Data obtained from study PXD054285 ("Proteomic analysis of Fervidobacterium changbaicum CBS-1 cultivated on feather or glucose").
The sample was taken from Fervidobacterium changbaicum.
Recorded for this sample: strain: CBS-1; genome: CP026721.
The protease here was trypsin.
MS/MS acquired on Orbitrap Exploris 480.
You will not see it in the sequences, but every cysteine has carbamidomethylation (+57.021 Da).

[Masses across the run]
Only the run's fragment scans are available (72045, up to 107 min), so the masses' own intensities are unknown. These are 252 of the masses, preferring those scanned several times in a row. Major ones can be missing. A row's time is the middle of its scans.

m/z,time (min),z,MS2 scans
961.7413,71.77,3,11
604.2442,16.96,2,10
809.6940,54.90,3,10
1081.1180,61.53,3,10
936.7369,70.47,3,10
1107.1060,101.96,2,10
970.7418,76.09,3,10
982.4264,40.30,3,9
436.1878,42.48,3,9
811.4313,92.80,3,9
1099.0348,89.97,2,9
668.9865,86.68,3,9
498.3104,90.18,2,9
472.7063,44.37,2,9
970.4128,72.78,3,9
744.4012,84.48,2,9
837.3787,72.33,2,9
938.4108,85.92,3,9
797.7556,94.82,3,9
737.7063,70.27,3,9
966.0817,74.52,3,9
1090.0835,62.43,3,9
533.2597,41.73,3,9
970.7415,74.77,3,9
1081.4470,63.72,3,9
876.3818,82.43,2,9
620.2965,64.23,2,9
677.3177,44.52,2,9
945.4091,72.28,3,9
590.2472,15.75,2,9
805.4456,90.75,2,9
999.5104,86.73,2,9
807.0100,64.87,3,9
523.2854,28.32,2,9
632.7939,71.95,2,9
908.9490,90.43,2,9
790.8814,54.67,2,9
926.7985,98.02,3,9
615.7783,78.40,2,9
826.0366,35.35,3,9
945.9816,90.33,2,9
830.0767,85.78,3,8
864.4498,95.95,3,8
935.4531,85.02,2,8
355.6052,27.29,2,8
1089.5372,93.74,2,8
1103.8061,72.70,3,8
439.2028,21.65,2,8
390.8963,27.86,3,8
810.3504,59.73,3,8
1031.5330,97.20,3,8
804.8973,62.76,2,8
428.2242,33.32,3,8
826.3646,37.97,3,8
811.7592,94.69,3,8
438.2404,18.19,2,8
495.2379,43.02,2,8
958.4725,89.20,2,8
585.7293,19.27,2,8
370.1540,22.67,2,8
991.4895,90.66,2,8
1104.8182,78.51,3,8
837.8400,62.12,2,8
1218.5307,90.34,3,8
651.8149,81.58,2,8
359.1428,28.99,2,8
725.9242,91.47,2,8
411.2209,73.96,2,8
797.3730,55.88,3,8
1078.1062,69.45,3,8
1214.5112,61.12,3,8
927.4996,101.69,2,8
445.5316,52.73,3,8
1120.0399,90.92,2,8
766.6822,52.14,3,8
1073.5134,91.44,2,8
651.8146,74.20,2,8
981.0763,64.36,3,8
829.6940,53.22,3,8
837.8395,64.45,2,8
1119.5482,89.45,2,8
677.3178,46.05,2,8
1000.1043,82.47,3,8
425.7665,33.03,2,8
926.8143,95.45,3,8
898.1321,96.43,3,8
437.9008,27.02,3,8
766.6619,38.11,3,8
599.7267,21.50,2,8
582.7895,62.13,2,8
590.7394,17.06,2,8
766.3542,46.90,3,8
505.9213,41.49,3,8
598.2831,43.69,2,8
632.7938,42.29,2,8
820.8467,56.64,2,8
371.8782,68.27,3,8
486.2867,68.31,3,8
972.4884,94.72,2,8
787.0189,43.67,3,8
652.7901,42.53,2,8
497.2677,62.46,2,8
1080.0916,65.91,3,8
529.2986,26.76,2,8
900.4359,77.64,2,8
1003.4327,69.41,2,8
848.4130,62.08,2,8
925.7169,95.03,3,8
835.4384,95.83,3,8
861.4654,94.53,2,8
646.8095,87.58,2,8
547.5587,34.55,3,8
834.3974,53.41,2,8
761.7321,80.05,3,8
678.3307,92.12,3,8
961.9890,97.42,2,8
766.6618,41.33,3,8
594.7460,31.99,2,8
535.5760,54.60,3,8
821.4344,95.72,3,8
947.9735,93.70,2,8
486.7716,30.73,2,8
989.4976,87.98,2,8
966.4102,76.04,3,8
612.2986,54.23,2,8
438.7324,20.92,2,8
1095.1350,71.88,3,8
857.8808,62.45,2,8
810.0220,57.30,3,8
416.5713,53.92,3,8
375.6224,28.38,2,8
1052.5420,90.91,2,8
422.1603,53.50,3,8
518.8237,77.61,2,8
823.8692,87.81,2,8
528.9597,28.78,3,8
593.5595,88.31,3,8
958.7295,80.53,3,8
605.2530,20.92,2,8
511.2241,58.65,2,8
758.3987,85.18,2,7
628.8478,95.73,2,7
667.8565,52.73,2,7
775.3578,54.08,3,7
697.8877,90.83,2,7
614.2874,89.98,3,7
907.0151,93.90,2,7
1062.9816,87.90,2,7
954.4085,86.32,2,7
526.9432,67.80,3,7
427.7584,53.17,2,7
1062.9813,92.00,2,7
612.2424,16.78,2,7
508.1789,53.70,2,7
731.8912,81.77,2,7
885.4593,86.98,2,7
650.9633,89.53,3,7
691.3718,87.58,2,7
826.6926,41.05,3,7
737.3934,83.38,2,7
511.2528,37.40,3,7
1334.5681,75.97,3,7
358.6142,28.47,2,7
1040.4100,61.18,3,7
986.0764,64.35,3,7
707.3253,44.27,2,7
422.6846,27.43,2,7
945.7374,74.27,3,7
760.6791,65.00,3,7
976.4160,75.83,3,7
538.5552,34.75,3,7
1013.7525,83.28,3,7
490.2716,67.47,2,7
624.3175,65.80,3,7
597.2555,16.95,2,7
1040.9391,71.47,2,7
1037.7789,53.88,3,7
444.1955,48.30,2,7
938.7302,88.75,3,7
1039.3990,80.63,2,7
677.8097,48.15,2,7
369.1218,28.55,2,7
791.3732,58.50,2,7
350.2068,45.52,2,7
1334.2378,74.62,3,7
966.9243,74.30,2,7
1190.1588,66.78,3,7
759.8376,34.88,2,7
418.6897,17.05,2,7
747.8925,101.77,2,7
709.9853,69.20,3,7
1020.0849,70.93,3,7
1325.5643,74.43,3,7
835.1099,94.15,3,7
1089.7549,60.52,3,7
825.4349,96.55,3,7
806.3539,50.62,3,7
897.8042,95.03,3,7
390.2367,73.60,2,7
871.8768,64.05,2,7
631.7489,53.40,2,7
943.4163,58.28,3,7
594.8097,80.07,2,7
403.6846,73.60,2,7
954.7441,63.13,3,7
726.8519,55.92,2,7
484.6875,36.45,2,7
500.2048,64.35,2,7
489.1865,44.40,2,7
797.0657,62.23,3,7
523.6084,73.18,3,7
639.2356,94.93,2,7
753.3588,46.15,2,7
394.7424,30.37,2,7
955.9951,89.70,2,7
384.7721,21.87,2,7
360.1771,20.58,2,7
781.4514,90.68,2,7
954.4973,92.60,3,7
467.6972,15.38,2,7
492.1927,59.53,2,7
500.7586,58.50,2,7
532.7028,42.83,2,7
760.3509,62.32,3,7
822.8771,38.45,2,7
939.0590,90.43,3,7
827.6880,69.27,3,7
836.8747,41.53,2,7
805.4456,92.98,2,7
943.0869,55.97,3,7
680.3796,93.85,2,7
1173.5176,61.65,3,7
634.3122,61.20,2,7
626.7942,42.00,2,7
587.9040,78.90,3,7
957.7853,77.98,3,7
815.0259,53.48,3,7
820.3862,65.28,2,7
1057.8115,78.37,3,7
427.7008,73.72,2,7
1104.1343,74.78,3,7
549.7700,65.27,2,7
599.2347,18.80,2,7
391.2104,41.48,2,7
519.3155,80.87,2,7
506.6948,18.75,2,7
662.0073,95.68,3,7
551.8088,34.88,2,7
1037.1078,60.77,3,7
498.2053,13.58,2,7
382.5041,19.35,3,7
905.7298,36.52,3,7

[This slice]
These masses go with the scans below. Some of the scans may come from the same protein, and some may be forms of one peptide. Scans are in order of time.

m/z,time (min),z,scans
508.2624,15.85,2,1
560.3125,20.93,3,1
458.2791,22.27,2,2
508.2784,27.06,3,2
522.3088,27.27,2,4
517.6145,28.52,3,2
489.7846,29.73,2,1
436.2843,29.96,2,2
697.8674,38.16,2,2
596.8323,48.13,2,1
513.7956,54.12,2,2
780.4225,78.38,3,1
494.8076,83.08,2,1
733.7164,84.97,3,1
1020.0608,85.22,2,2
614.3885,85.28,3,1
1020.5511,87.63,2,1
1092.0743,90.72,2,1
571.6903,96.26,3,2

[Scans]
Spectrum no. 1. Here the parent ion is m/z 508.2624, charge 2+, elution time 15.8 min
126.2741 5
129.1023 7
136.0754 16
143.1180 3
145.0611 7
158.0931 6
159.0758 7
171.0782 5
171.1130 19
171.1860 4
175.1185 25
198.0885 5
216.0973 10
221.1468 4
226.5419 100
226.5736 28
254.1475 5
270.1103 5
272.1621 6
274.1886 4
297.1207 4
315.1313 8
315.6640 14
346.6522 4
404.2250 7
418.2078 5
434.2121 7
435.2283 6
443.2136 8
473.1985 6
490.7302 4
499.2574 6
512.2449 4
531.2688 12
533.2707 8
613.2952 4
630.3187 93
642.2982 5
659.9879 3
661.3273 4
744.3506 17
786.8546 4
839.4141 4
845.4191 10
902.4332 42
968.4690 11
Ranking:
- IGTNPETQR, 0.99
Protein: Acetate CoA-transferase subunit alpha (CBS1_00055, A0ABX5QPI7)
Ions assigned:
y1: 175.1185
y3: 404.2250
y4: 533.2707
y5: 630.3187
y5++: 315.6640
y6: 744.3506
y7: 845.4191
y8: 902.4332
b2: 171.1130
b3: 272.1621
y1-NH3: 158.0931
y5-NH3: 613.2952
y8-NH3++: 443.2136
b3-H2O: 254.1475
a2: 143.1180
p-H2O++: 499.2574
int. GT: 159.0758
int. TN-H2O: 198.0885
int. TN: 216.0973

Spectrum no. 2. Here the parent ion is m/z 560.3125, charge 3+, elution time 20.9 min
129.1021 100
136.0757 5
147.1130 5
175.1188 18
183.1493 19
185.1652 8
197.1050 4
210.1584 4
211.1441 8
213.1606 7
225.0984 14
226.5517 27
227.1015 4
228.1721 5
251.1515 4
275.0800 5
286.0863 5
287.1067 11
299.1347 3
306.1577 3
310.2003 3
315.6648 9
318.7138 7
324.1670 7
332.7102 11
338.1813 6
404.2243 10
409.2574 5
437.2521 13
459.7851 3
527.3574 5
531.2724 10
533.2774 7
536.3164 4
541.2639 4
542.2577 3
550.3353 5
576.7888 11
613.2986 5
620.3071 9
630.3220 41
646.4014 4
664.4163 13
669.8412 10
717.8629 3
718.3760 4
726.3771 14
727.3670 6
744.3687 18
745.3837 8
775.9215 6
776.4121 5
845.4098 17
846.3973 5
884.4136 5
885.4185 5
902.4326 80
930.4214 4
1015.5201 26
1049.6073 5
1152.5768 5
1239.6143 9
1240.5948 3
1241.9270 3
Relative to scan 1, this peptide measures about 663.41 Da heavier. Shared peaks include scan 1's y1, y3, y4, y5, y5++, y7 and y8.
Ranking:
- KVIVSHIGTNPETQR, 0.99
Protein: Acetate CoA-transferase subunit alpha (CBS1_00055, A0ABX5QPI7)
Ions assigned:
y1: 175.1188
y3: 404.2243
y4: 533.2774
y5: 630.3220
y5++: 315.6648
y6: 744.3687
y7: 845.4098
y8: 902.4326
y9: 1015.5201
y10: 1152.5768
y10++: 576.7888
y11: 1239.6143
y11++: 620.3071
y12++: 669.8412
y13++: 726.3771
y14++: 775.9215
b2: 228.1721
b5: 527.3574
b6: 664.4163
b6++: 332.7102
b10: 1049.6073
y5-NH3: 613.2986
y8-H2O: 884.4136
y8-NH3: 885.4185
y13-NH3++: 717.8629
b2-H2O: 210.1584
b2-NH3: 211.1441
b6-H2O: 646.4014
b8-NH3++: 409.2574
int. VI-CO: 185.1652
int. SH-CO: 197.1050
int. VI: 213.1606
int. SH: 225.0984
int. PE: 227.1015
int. HI: 251.1515
int. VSH-H2O: 306.1577
int. VSH: 324.1670
int. SHI: 338.1813
int. IVSH: 437.2521

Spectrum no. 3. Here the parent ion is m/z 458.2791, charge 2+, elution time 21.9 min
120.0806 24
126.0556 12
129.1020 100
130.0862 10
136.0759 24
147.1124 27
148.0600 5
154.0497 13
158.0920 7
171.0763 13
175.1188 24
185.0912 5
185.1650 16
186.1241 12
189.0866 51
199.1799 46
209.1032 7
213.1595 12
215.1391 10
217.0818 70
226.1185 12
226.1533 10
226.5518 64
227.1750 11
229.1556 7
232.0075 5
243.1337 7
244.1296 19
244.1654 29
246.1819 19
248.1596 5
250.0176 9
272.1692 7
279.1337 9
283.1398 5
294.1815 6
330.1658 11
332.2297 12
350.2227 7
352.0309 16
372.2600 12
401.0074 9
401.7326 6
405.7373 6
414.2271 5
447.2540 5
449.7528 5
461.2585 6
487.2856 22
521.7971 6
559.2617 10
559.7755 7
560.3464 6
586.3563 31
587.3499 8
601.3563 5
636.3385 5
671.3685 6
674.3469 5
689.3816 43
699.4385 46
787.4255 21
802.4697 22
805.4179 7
Ranking:
- IIEIDGKK, 0.90
- LLIEVSNK, 0.05
Protein: Acetate CoA-transferase subunit alpha (CBS1_00055, A0ABX5QPI7)
Ions assigned for the first candidate:
y1: 147.1124
y3: 332.2297
y4: 447.2540
y5: 560.3464
y6: 689.3816
y7: 802.4697
y7++: 401.7326
b2: 227.1750
y1-H2O: 129.1020
y1-NH3: 130.0862
y6-H2O: 671.3685
a2: 199.1799

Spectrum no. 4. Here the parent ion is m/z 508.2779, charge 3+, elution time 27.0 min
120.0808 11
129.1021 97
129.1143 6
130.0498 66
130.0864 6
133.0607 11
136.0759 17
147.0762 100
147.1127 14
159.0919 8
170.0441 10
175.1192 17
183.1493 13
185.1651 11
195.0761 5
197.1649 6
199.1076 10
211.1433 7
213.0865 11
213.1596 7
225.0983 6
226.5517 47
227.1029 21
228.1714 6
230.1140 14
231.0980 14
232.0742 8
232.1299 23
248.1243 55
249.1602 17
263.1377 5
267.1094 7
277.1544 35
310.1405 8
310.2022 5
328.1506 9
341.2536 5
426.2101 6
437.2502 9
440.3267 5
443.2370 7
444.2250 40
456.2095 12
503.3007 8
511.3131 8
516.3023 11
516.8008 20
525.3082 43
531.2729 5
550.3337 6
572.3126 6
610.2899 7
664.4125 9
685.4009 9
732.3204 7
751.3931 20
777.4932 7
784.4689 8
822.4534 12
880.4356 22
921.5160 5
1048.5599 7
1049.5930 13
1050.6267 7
Relative to scan 2, this peptide measures about 156.10 Da lighter. Recurring here: scan 2's b2 and b6. Shifted by that mass: scan 2's y3 to 248.1243 (y2 here).
Ranking:
- KVIVSHIGTNPETQ, 0.99
Protein: Acetate CoA-transferase subunit alpha (CBS1_00055, A0ABX5QPI7)
Ions assigned:
y1: 147.0762
y2: 248.1243
b2: 228.1714
b3: 341.2536
b4: 440.3267
b6: 664.4125
b7: 777.4932
b10++: 525.3082
y1-NH3: 130.0498
y2-H2O: 230.1140
y2-NH3: 231.0980
y4-H2O: 456.2095
b2-NH3: 211.1433
b10-H2O++: 516.3023
b10-NH3++: 516.8008
int. PET-H2O: 310.1405
int. PET: 328.1506
int. IVSH: 437.2502

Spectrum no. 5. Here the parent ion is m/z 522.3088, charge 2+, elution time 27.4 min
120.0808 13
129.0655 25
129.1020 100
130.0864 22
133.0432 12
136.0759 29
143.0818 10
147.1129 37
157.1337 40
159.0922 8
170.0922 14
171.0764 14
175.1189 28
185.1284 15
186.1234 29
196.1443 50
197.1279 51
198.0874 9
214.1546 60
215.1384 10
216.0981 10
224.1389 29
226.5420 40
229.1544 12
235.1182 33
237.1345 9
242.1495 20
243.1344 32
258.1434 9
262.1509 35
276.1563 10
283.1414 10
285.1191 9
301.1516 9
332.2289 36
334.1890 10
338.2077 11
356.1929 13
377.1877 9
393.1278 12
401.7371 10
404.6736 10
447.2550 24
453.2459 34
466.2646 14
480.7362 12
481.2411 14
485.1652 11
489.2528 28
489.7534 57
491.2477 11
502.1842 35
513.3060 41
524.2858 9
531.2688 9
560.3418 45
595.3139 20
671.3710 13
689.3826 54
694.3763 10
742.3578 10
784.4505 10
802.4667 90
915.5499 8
Compared with scan 3, this peptide measures about 128.06 Da heavier. Recurring here: that scan's y1, y3, y4, y5, y6, y7 and y7++.
Ranking:
- QIIEIDGKK, 0.99
Protein: Acetate CoA-transferase subunit alpha (CBS1_00055, A0ABX5QPI7)
Ions assigned:
y1: 147.1129
y3: 332.2289
y4: 447.2550
y5: 560.3418
y6: 689.3826
y7: 802.4667
y7++: 401.7371
y8: 915.5499
b2: 242.1495
y1-H2O: 129.1020
y1-NH3: 130.0864
y6-H2O: 671.3710
y7-H2O: 784.4505
b2-H2O: 224.1389
b3-NH3: 338.2077
b4-H2O: 466.2646
b6-H2O: 694.3763
a2: 214.1546
p-H2O++: 513.3060
int. DGK: 301.1516

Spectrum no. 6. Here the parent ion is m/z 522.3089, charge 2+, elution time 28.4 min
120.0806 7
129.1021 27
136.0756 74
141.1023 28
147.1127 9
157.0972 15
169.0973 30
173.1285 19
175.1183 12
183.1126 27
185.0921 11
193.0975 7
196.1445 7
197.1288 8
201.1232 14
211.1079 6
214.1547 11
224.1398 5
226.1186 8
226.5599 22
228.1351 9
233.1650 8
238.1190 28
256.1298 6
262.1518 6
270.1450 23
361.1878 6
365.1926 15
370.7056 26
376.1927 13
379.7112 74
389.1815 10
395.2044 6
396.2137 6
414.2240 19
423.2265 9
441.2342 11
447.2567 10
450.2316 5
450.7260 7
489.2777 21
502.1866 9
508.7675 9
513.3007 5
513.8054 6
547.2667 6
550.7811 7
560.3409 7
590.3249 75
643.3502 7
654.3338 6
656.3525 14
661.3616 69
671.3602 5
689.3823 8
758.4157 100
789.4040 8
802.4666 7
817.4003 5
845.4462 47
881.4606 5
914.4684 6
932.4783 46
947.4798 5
The same precursor as scan 5. Recurring here: scan 5's y1, y4, y5, y6 and y7.
Ranking:
- QIIEIDGKK, 0.90
Protein: Acetate CoA-transferase subunit alpha (CBS1_00055, A0ABX5QPI7)
Ions assigned:
y1: 147.1127
y4: 447.2567
y5: 560.3409
y6: 689.3823
y7: 802.4666
y1-H2O: 129.1021
b2-H2O: 224.1398
a2: 214.1547
p-H2O++: 513.3007
p-H2O++ isotope: 513.8054
Probable second peptide in the scan: LSSPATLNSR, 2+, precursor 523.28. Ions: y1 175.1183, b2 201.1232, y2 262.1518, y3 376.1927, y4 489.2777, y5 590.3249, y6 661.3616, y7 758.4157, y8 845.4462, y9 932.4783

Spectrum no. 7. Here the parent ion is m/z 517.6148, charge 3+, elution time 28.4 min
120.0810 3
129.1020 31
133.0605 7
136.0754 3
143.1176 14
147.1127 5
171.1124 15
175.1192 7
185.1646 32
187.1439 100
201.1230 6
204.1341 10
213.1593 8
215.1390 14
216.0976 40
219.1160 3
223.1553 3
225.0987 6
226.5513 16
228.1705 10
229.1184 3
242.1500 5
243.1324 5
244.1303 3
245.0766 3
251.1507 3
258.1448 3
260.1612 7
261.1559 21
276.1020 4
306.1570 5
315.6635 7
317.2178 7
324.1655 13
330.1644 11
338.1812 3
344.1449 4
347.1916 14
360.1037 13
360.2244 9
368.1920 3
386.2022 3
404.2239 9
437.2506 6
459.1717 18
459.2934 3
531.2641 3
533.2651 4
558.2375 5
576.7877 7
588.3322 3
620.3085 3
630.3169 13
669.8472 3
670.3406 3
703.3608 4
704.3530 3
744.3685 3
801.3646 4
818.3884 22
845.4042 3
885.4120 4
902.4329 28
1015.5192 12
Relative to scan 2, the neutral mass is about 128.09 Da lighter. Shared peaks include that scan's y5++, y6, y7, y8, y9, y10++, y11++ and y12++.
Ranking:
- VIVSHIGTNPETQR, 0.99
Protein: Acetate CoA-transferase subunit alpha (CBS1_00055, A0ABX5QPI7)
Ions assigned:
y1: 175.1192
y3: 404.2239
y4: 533.2651
y5: 630.3169
y5++: 315.6635
y6: 744.3685
y7: 845.4042
y8: 902.4329
y9: 1015.5192
y10++: 576.7877
y11++: 620.3085
y12++: 669.8472
b2: 213.1593
y8-NH3: 885.4120
a2: 185.1646
int. VSH-H2O: 306.1570
int. VSH: 324.1655
int. SHI: 338.1812
int. IGTN: 386.2022
int. IVSH: 437.2506

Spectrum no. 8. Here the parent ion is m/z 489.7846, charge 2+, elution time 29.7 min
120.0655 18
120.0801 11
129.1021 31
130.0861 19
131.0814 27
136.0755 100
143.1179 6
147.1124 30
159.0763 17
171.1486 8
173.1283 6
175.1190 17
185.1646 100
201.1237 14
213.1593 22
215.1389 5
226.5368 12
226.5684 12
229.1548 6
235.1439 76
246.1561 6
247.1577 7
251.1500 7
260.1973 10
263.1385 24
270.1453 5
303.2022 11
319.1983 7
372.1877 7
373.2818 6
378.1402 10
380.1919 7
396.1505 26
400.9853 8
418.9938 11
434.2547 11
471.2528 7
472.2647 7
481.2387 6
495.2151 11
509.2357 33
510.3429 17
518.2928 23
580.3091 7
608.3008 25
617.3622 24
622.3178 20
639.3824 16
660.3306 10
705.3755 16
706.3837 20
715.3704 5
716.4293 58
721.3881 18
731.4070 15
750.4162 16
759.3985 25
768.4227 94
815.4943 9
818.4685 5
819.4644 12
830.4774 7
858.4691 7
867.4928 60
Ranking:
- YVVVSQGVK, 0.99
Protein: Acetate CoA-transferase subunit alpha (CBS1_00055, A0ABX5QPI7)
Ions assigned:
y1: 147.1124
y3: 303.2022
y5: 518.2928
y6: 617.3622
y7: 716.4293
y8: 815.4943
b2: 263.1385
y1-H2O: 129.1021
y1-NH3: 130.0861
y2-NH3: 229.1548
b7-H2O: 715.3704
a2: 235.1439
int. VSQG: 372.1877
immonium Y: 136.0755

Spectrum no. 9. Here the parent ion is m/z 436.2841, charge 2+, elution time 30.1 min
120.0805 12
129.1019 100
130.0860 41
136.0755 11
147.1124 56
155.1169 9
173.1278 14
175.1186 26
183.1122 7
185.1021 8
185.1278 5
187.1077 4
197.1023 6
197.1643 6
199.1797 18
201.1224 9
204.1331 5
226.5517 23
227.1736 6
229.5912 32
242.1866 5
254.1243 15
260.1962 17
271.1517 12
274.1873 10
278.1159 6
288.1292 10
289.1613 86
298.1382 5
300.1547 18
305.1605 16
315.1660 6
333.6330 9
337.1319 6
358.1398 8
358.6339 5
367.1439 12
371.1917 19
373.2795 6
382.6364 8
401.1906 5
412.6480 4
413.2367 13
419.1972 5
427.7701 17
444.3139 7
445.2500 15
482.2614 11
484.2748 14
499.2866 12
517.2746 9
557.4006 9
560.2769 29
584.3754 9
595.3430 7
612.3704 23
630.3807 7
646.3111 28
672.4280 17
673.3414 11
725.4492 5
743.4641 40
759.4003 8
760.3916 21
Ranking:
- KADIALIK, 0.99
Protein: Acetate CoA-transferase subunit alpha (CBS1_00055, A0ABX5QPI7)
Ions assigned:
y1: 147.1124
y2: 260.1962
y3: 373.2795
y4: 444.3139
y5: 557.4006
y6: 672.4280
y7: 743.4641
b3: 315.1660
b5: 499.2866
b6: 612.3704
b7: 725.4492
y1-H2O: 129.1019
y1-NH3: 130.0860
y2-H2O: 242.1866
b2-NH3: 183.1122
b3-NH3: 298.1382
b5-NH3: 482.2614
b6-NH3: 595.3430
a6: 584.3754
p-NH3++: 427.7701
int. ADI: 300.1547
int. ADIA: 371.1917
int. DIAL: 413.2367

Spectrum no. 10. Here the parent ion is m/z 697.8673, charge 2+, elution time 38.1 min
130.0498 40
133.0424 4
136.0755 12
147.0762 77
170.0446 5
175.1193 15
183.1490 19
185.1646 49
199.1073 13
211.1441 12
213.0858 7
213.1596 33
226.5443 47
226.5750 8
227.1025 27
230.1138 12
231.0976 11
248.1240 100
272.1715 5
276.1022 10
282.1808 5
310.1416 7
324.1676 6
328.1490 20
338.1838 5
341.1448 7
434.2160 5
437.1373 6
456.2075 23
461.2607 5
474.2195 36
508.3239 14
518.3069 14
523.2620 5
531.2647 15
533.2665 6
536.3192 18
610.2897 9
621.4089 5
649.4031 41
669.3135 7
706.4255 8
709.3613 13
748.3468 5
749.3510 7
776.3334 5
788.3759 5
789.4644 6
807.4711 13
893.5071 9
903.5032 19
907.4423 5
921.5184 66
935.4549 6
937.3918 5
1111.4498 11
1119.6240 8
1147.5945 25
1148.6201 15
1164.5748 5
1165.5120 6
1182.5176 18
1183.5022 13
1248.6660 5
Against scan 4, the neutral mass is about 128.09 Da lighter. Recurring here: that scan's y1 and y2. Moved by the same mass, divided by the ion's charge: that scan's b3 to 213.1596 (b2 here), b6 to 536.3192 (b5 here), b7 to 649.4031 (b6 here), b10++ to 461.2607 (b9++ here).
Ranking:
- VIVSHIGTNPETQ, 0.99
Protein: Acetate CoA-transferase subunit alpha (CBS1_00055, A0ABX5QPI7)
Ions assigned:
y1: 147.0762
y2: 248.1240
y4: 474.2195
b2: 213.1596
b5: 536.3192
b6: 649.4031
b7: 706.4255
b8: 807.4711
b9: 921.5184
b9++: 461.2607
b12: 1248.6660
y1-NH3: 130.0498
y2-H2O: 230.1138
y2-NH3: 231.0976
y4-H2O: 456.2075
y11-H2O: 1164.5748
b5-H2O: 518.3069
b8-H2O: 789.4644
b9-H2O: 903.5032
a2: 185.1646
a5: 508.3239
a6: 621.4089
int. PE-CO: 199.1073
int. PE: 227.1025
int. PET-H2O: 310.1416
int. VSH: 324.1676
int. PET: 328.1490
int. SHI: 338.1838
int. NPE: 341.1448

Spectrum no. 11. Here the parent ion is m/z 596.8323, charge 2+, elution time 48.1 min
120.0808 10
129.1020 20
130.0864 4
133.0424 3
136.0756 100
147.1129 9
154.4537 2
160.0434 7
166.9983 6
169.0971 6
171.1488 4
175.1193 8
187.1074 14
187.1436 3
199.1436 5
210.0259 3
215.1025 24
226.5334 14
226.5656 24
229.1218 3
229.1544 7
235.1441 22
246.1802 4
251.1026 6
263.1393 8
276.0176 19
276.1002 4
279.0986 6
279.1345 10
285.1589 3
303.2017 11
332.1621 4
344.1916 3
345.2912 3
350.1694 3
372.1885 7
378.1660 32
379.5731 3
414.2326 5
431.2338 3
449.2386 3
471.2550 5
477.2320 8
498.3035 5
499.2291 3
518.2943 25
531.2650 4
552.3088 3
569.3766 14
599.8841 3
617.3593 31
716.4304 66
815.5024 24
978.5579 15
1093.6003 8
Against scan 8, the neutral mass is about 214.10 Da heavier. Recurring here: scan 8's y1, y3, y5, y6, y7 and y8. Shifted by that mass: that scan's b2 to 477.2320 (b4 here).
Ranking:
- VDYVVVSQGVK, 0.99
Protein: Acetate CoA-transferase subunit alpha (CBS1_00055, A0ABX5QPI7)
Ions assigned:
y1: 147.1129
y2: 246.1802
y3: 303.2017
y5: 518.2943
y6: 617.3593
y7: 716.4304
y8: 815.5024
y9: 978.5579
y10: 1093.6003
b2: 215.1025
b3: 378.1660
b4: 477.2320
y1-H2O: 129.1020
y1-NH3: 130.0864
y2-NH3: 229.1544
y4-NH3: 414.2326
a2: 187.1074
a3: 350.1694
a4: 449.2386
int. VV-CO: 171.1488
int. VV: 199.1436
int. YV-CO: 235.1441
int. DY-CO: 251.1026
int. YV: 263.1393
int. DY: 279.0986
int. VSQG: 372.1885
immonium Y: 136.0756

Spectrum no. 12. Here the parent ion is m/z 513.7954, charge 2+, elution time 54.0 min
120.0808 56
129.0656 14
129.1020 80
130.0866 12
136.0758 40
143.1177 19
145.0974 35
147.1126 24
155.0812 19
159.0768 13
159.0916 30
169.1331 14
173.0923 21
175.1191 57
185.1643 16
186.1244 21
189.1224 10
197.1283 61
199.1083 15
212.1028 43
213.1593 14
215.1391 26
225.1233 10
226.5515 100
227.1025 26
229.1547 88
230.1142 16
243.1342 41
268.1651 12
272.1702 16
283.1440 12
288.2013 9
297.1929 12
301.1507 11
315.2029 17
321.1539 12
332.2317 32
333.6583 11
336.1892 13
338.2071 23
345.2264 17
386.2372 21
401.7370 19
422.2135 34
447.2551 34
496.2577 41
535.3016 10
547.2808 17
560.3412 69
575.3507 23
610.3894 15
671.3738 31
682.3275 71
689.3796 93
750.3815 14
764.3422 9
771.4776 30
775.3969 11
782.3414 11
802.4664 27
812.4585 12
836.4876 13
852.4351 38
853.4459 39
Compared with scan 5, this peptide measures about 17.03 Da lighter. Shared peaks include that scan's y1, y3, y4, y5, y6, y7 and y7++. Shifted by that mass: scan 5's b2 to 225.1233.
Ranking:
- (-17.03)-QIIEIDGKK, 0.99
Protein: Acetate CoA-transferase subunit alpha (CBS1_00055, A0ABX5QPI7)
Ions assigned:
y1: 147.1126
y3: 332.2317
y4: 447.2551
y5: 560.3412
y6: 689.3796
y7: 802.4664
y7++: 401.7370
b2: 225.1233
b3: 338.2071
y1-H2O: 129.1020
y1-NH3: 130.0866
y3-NH3: 315.2029
y6-H2O: 671.3738
y6-H2O++: 336.1892
a2: 197.1283
int. DGK: 301.1507

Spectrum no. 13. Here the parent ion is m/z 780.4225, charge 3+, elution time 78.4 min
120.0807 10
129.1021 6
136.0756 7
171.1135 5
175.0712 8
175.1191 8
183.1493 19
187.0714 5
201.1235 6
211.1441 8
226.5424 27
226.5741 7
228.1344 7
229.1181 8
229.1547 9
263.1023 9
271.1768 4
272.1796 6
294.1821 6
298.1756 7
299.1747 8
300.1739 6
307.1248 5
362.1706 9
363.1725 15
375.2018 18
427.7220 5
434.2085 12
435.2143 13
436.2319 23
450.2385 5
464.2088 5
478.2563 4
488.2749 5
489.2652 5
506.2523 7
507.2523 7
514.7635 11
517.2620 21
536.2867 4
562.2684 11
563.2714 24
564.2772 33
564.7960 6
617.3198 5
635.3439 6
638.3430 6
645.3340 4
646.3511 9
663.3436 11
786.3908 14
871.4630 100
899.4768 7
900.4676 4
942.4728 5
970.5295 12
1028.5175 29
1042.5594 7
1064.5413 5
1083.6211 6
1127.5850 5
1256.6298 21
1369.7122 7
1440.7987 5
Ranking:
- RQMIAGELEVELVPQGTLAER, 0.90
Protein: Acetate CoA-transferase subunit alpha (CBS1_00055, A0ABX5QPI7)
Ions assigned:
y1: 175.1191
y3: 375.2018
y6: 646.3511
y8: 871.4630
y8++: 436.2319
y9: 970.5295
y10: 1083.6211
b7: 786.3908
b8: 899.4768
b8++: 450.2385
b9: 1028.5175
b9++: 514.7635
b10: 1127.5850
b11: 1256.6298
b12: 1369.7122
y8-NH3++: 427.7220
b9-NH3++: 506.2523
int. GE: 187.0714
int. EV-CO: 201.1235
int. EV: 229.1181

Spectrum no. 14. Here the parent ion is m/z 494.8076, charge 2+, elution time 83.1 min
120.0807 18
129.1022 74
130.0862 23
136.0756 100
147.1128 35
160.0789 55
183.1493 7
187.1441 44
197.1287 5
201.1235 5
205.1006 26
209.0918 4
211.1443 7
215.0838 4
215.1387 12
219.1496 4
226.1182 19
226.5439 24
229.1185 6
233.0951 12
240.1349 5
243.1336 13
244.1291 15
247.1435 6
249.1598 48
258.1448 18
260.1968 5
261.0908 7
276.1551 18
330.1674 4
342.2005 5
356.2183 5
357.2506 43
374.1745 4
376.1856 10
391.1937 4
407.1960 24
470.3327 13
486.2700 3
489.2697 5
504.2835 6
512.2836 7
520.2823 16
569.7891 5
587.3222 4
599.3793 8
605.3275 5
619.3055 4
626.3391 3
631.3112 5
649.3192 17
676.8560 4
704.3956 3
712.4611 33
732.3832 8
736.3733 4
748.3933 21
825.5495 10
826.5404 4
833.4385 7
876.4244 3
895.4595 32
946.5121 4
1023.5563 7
Ranking:
- YLLELPLK, 0.99
Protein: Acetate CoA-transferase subunit alpha (CBS1_00055, A0ABX5QPI7)
Ions assigned:
y1: 147.1128
y2: 260.1968
y3: 357.2506
y4: 470.3327
y5: 599.3793
y6: 712.4611
y7: 825.5495
y1-H2O: 129.1022
y1-NH3: 130.0862
a2: 249.1598
int. LLE: 356.2183
immonium Y: 136.0756
Probable second peptide in the scan: MTLDKFVEIMEK, 3+, precursor 495.26. Ions: b2 233.0951, y2 276.1551, y3 407.1960, y4 520.2823, y5 649.3192, b6 736.3733, y6 748.3933, y7 895.4595, y8 1023.5563

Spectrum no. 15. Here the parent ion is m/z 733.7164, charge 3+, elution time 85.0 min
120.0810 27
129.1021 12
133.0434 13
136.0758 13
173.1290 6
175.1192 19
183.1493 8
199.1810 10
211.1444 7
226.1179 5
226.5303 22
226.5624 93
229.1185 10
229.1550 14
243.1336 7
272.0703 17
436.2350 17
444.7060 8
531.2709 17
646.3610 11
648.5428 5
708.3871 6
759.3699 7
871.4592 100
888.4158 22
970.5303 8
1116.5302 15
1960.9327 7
Relative to scan 13, the neutral mass is about 140.12 Da lighter. Recurring here: scan 13's y1, y6, y8, y8++ and y9. Moved by the same mass: scan 13's b8 to 759.3699 (b7 here), b9 to 888.4158 (b8 here), b11 to 1116.5302 (b10 here).
Ranking:
- QM(+15.99)IAGELEVELVPQGTLAER, 0.90
Protein: Acetate CoA-transferase subunit alpha (CBS1_00055, A0ABX5QPI7)
Ions assigned:
y1: 175.1192
y6: 646.3610
y8: 871.4592
y8++: 436.2350
y9: 970.5303
b7: 759.3699
b8: 888.4158
b10: 1116.5302

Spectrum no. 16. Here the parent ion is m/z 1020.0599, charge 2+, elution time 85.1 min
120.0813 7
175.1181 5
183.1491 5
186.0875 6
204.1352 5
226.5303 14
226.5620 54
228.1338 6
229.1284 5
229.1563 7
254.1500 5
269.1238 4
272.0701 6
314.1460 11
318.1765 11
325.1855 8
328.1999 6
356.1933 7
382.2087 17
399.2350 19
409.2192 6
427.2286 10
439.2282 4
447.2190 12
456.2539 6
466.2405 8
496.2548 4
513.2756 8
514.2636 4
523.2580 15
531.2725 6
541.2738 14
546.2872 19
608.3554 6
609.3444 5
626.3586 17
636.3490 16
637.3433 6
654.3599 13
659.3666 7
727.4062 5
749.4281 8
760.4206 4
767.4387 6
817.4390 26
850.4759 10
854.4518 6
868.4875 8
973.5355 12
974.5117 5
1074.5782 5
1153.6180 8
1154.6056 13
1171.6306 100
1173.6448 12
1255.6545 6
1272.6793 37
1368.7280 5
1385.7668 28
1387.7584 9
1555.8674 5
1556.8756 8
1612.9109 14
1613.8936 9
Ranking:
- AGGAGLGGILTPTGVGTIVENGK, 0.99
Protein: Acetate CoA-transferase subunit alpha (CBS1_00055, A0ABX5QPI7)
Ions assigned:
y2: 204.1352
y3: 318.1765
y4: 447.2190
y5: 546.2872
y6: 659.3666
y7: 760.4206
y8: 817.4390
y10: 973.5355
y11: 1074.5782
y12: 1171.6306
y13: 1272.6793
y14: 1385.7668
y16: 1555.8674
b3: 186.0875
b5: 314.1460
b6: 427.2286
b8: 541.2738
b9: 654.3599
b10: 767.4387
b11: 868.4875
y12-H2O: 1153.6180
y12-NH3: 1154.6056
y13-NH3: 1255.6545
y14-NH3: 1368.7280
b6-H2O: 409.2192
b7-H2O: 466.2405
b8-H2O: 523.2580
b9-H2O: 636.3490
b10-H2O: 749.4281
b11-H2O: 850.4759
a6: 399.2350
a8: 513.2756
a9: 626.3586
int. GLG: 228.1338
y16 isotope: 1556.8756

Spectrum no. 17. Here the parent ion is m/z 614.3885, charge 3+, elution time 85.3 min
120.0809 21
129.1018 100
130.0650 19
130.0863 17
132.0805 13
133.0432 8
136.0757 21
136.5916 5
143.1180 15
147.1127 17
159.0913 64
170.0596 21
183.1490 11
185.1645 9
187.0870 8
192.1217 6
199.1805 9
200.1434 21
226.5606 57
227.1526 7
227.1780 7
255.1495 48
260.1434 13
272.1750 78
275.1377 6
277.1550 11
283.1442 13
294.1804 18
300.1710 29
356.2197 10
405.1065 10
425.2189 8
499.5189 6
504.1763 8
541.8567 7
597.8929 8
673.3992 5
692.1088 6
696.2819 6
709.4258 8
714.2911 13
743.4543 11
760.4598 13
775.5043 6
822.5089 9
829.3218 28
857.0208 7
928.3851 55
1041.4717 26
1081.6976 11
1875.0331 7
Ranking:
- KYLLELPLKADIALIK, 0.90
Protein: Acetate CoA-transferase subunit alpha (CBS1_00055, A0ABX5QPI7)
Ions assigned:
y1: 147.1127
y10: 1081.6976
y11++: 597.8929
y14++: 775.5043
y15++: 857.0208
b6: 760.4598
y1-H2O: 129.1018
y1-NH3: 130.0863
b2-NH3: 275.1377
immonium Y: 136.0757

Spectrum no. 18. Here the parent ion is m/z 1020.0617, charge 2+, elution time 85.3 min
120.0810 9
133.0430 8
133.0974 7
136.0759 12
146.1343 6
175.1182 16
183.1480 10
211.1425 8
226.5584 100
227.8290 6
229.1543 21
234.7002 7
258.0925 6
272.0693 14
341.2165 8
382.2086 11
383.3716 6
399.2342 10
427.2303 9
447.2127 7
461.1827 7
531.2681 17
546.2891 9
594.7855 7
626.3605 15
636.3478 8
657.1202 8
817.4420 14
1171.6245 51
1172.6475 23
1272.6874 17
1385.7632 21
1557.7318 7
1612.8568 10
The same precursor as scan 16 and at about the same time. Shared peaks include scan 16's b6, y5, y8, y12, y13 and y14.
Ranking:
- AGGAGLGGILTPTGVGTIVENGK, 0.90
Protein: Acetate CoA-transferase subunit alpha (CBS1_00055, A0ABX5QPI7)
Ions assigned:
y5: 546.2891
y8: 817.4420
y12: 1171.6245
y13: 1272.6874
y14: 1385.7632
b6: 427.2303
b9-H2O: 636.3478
a6: 399.2342
int. LGGI: 341.2165

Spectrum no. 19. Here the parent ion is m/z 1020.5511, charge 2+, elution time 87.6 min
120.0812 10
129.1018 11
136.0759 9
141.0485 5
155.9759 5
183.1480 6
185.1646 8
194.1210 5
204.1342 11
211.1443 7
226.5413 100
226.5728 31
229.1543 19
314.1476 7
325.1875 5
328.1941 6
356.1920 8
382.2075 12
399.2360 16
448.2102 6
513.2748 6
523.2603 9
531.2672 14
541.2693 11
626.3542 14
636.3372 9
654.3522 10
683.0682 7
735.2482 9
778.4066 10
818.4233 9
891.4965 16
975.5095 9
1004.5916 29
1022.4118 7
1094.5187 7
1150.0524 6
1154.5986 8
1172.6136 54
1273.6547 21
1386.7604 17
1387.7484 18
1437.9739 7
Compared with scan 18, the neutral mass is about 0.98 Da heavier. Moved by the same mass: scan 18's y8 to 818.4233, y12 to 1172.6136, y13 to 1273.6547, y14 to 1386.7604.
Ranking:
- AGGAGLGGILTPTGVGTIVEN(+0.98)GK, 0.85
Protein: Acetate CoA-transferase subunit alpha (CBS1_00055, A0ABX5QPI7)
Ions assigned:
y2: 204.1342
y4: 448.2102
y8: 818.4233
y12: 1172.6136
y13: 1273.6547
y14: 1386.7604
b5: 314.1476
b8: 541.2693
b9: 654.3522
y1-H2O: 129.1018
y12-H2O: 1154.5986
b8-H2O: 523.2603
b9-H2O: 636.3372
a8: 513.2748

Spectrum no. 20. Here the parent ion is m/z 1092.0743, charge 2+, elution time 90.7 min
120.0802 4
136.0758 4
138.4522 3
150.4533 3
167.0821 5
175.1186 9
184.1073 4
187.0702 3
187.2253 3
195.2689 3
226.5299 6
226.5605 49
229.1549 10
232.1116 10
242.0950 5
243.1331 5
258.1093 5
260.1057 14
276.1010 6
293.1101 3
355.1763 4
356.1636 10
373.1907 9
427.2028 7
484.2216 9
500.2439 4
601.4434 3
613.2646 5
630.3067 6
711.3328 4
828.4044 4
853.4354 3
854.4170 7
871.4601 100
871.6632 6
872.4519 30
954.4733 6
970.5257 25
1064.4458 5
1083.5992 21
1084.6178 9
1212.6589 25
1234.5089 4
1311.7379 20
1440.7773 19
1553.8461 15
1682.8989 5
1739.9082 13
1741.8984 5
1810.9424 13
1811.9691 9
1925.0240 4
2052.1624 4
Relative to scan 15, the neutral mass is about 15.99 Da lighter. The peaks in common include scan 15's y1, y8 and y9.
Ranking:
- QMIAGELEVELVPQGTLAER, 0.99
Protein: Acetate CoA-transferase subunit alpha (CBS1_00055, A0ABX5QPI7)
Ions assigned:
y1: 175.1186
y8: 871.4601
y9: 970.5257
y10: 1083.5992
y11: 1212.6589
y12: 1311.7379
y13: 1440.7773
y14: 1553.8461
y15: 1682.8989
y16: 1739.9082
y17: 1810.9424
b2: 260.1057
b3: 373.1907
b2-H2O: 242.0950
b3-H2O: 355.1763
b3-NH3: 356.1636
b4-NH3: 427.2028
b5-NH3: 484.2216
b6-NH3: 613.2646
b8-H2O: 854.4170
b9-NH3: 954.4733
a2: 232.1116
int. GE: 187.0702
int. EL: 243.1331
int. AGE: 258.1093

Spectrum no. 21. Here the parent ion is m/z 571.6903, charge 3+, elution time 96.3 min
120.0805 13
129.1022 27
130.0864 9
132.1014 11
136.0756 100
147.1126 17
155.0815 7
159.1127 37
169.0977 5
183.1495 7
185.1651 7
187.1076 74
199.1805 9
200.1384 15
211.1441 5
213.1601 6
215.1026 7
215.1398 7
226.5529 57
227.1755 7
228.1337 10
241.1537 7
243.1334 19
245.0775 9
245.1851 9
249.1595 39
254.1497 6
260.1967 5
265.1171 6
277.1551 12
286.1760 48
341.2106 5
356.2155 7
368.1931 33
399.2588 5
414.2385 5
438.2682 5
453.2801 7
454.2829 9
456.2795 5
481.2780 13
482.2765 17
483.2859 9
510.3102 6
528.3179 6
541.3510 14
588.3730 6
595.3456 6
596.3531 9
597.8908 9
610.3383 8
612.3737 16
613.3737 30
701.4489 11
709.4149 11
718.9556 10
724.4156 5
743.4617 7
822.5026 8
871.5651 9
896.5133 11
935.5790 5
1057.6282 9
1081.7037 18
Compared with scan 17, this peptide measures about 128.09 Da lighter. Recurring here: that scan's y1, y10 and y11++.
Ranking:
- YLLELPLKADIALIK, 0.99
Protein: Acetate CoA-transferase subunit alpha (CBS1_00055, A0ABX5QPI7)
Ions assigned:
y1: 147.1126
y2: 260.1967
y7: 743.4617
y8: 871.5651
y10: 1081.7037
y10++: 541.3510
y11++: 597.8908
y13++: 718.9556
b2: 277.1551
y1-H2O: 129.1022
y1-NH3: 130.0864
a2: 249.1595
int. LLE: 356.2155
immonium Y: 136.0756

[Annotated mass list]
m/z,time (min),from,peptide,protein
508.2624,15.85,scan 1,IGTNPETQR,Acetate CoA-transferase subunit alpha (A0ABX5QPI7)
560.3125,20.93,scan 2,KVIVSHIGTNPETQR,Acetate CoA-transferase subunit alpha (A0ABX5QPI7)
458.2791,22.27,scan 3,IIEIDGKK,Acetate CoA-transferase subunit alpha (A0ABX5QPI7)
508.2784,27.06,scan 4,KVIVSHIGTNPETQ,Acetate CoA-transferase subunit alpha (A0ABX5QPI7)
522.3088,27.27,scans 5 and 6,QIIEIDGKK,Acetate CoA-transferase subunit alpha (A0ABX5QPI7)
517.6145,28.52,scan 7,VIVSHIGTNPETQR,Acetate CoA-transferase subunit alpha (A0ABX5QPI7)
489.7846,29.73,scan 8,YVVVSQGVK,Acetate CoA-transferase subunit alpha (A0ABX5QPI7)
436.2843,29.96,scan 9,KADIALIK,Acetate CoA-transferase subunit alpha (A0ABX5QPI7)
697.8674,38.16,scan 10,VIVSHIGTNPETQ,Acetate CoA-transferase subunit alpha (A0ABX5QPI7)
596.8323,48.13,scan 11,VDYVVVSQGVK,Acetate CoA-transferase subunit alpha (A0ABX5QPI7)
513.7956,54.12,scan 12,(-17.03)-QIIEIDGKK,Acetate CoA-transferase subunit alpha (A0ABX5QPI7)
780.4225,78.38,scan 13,RQMIAGELEVELVPQGTLAER,Acetate CoA-transferase subunit alpha (A0ABX5QPI7)
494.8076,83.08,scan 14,YLLELPLK,Acetate CoA-transferase subunit alpha (A0ABX5QPI7)
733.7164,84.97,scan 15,QM(+15.99)IAGELEVELVPQGTLAER,Acetate CoA-transferase subunit alpha (A0ABX5QPI7)
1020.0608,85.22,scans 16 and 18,AGGAGLGGILTPTGVGTIVENGK,Acetate CoA-transferase subunit alpha (A0ABX5QPI7)
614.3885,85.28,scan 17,KYLLELPLKADIALIK,Acetate CoA-transferase subunit alpha (A0ABX5QPI7)
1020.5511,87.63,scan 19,AGGAGLGGILTPTGVGTIVEN(+0.98)GK,Acetate CoA-transferase subunit alpha (A0ABX5QPI7)
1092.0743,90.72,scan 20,QMIAGELEVELVPQGTLAER,Acetate CoA-transferase subunit alpha (A0ABX5QPI7)
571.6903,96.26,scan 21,YLLELPLKADIALIK,Acetate CoA-transferase subunit alpha (A0ABX5QPI7)

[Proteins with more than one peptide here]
- Scans 1, 2, 3, 4, 5, 6, 7, 8, 9, 10, 11, 12, 13, 14, 15, 16, 17, 18, 19, 20 and 21: 16 peptides of Acetate CoA-transferase subunit alpha (CBS1_00055, A0ABX5QPI7). These scans cover residues 70-104, 107-153 and 208-218 of its 218 residues.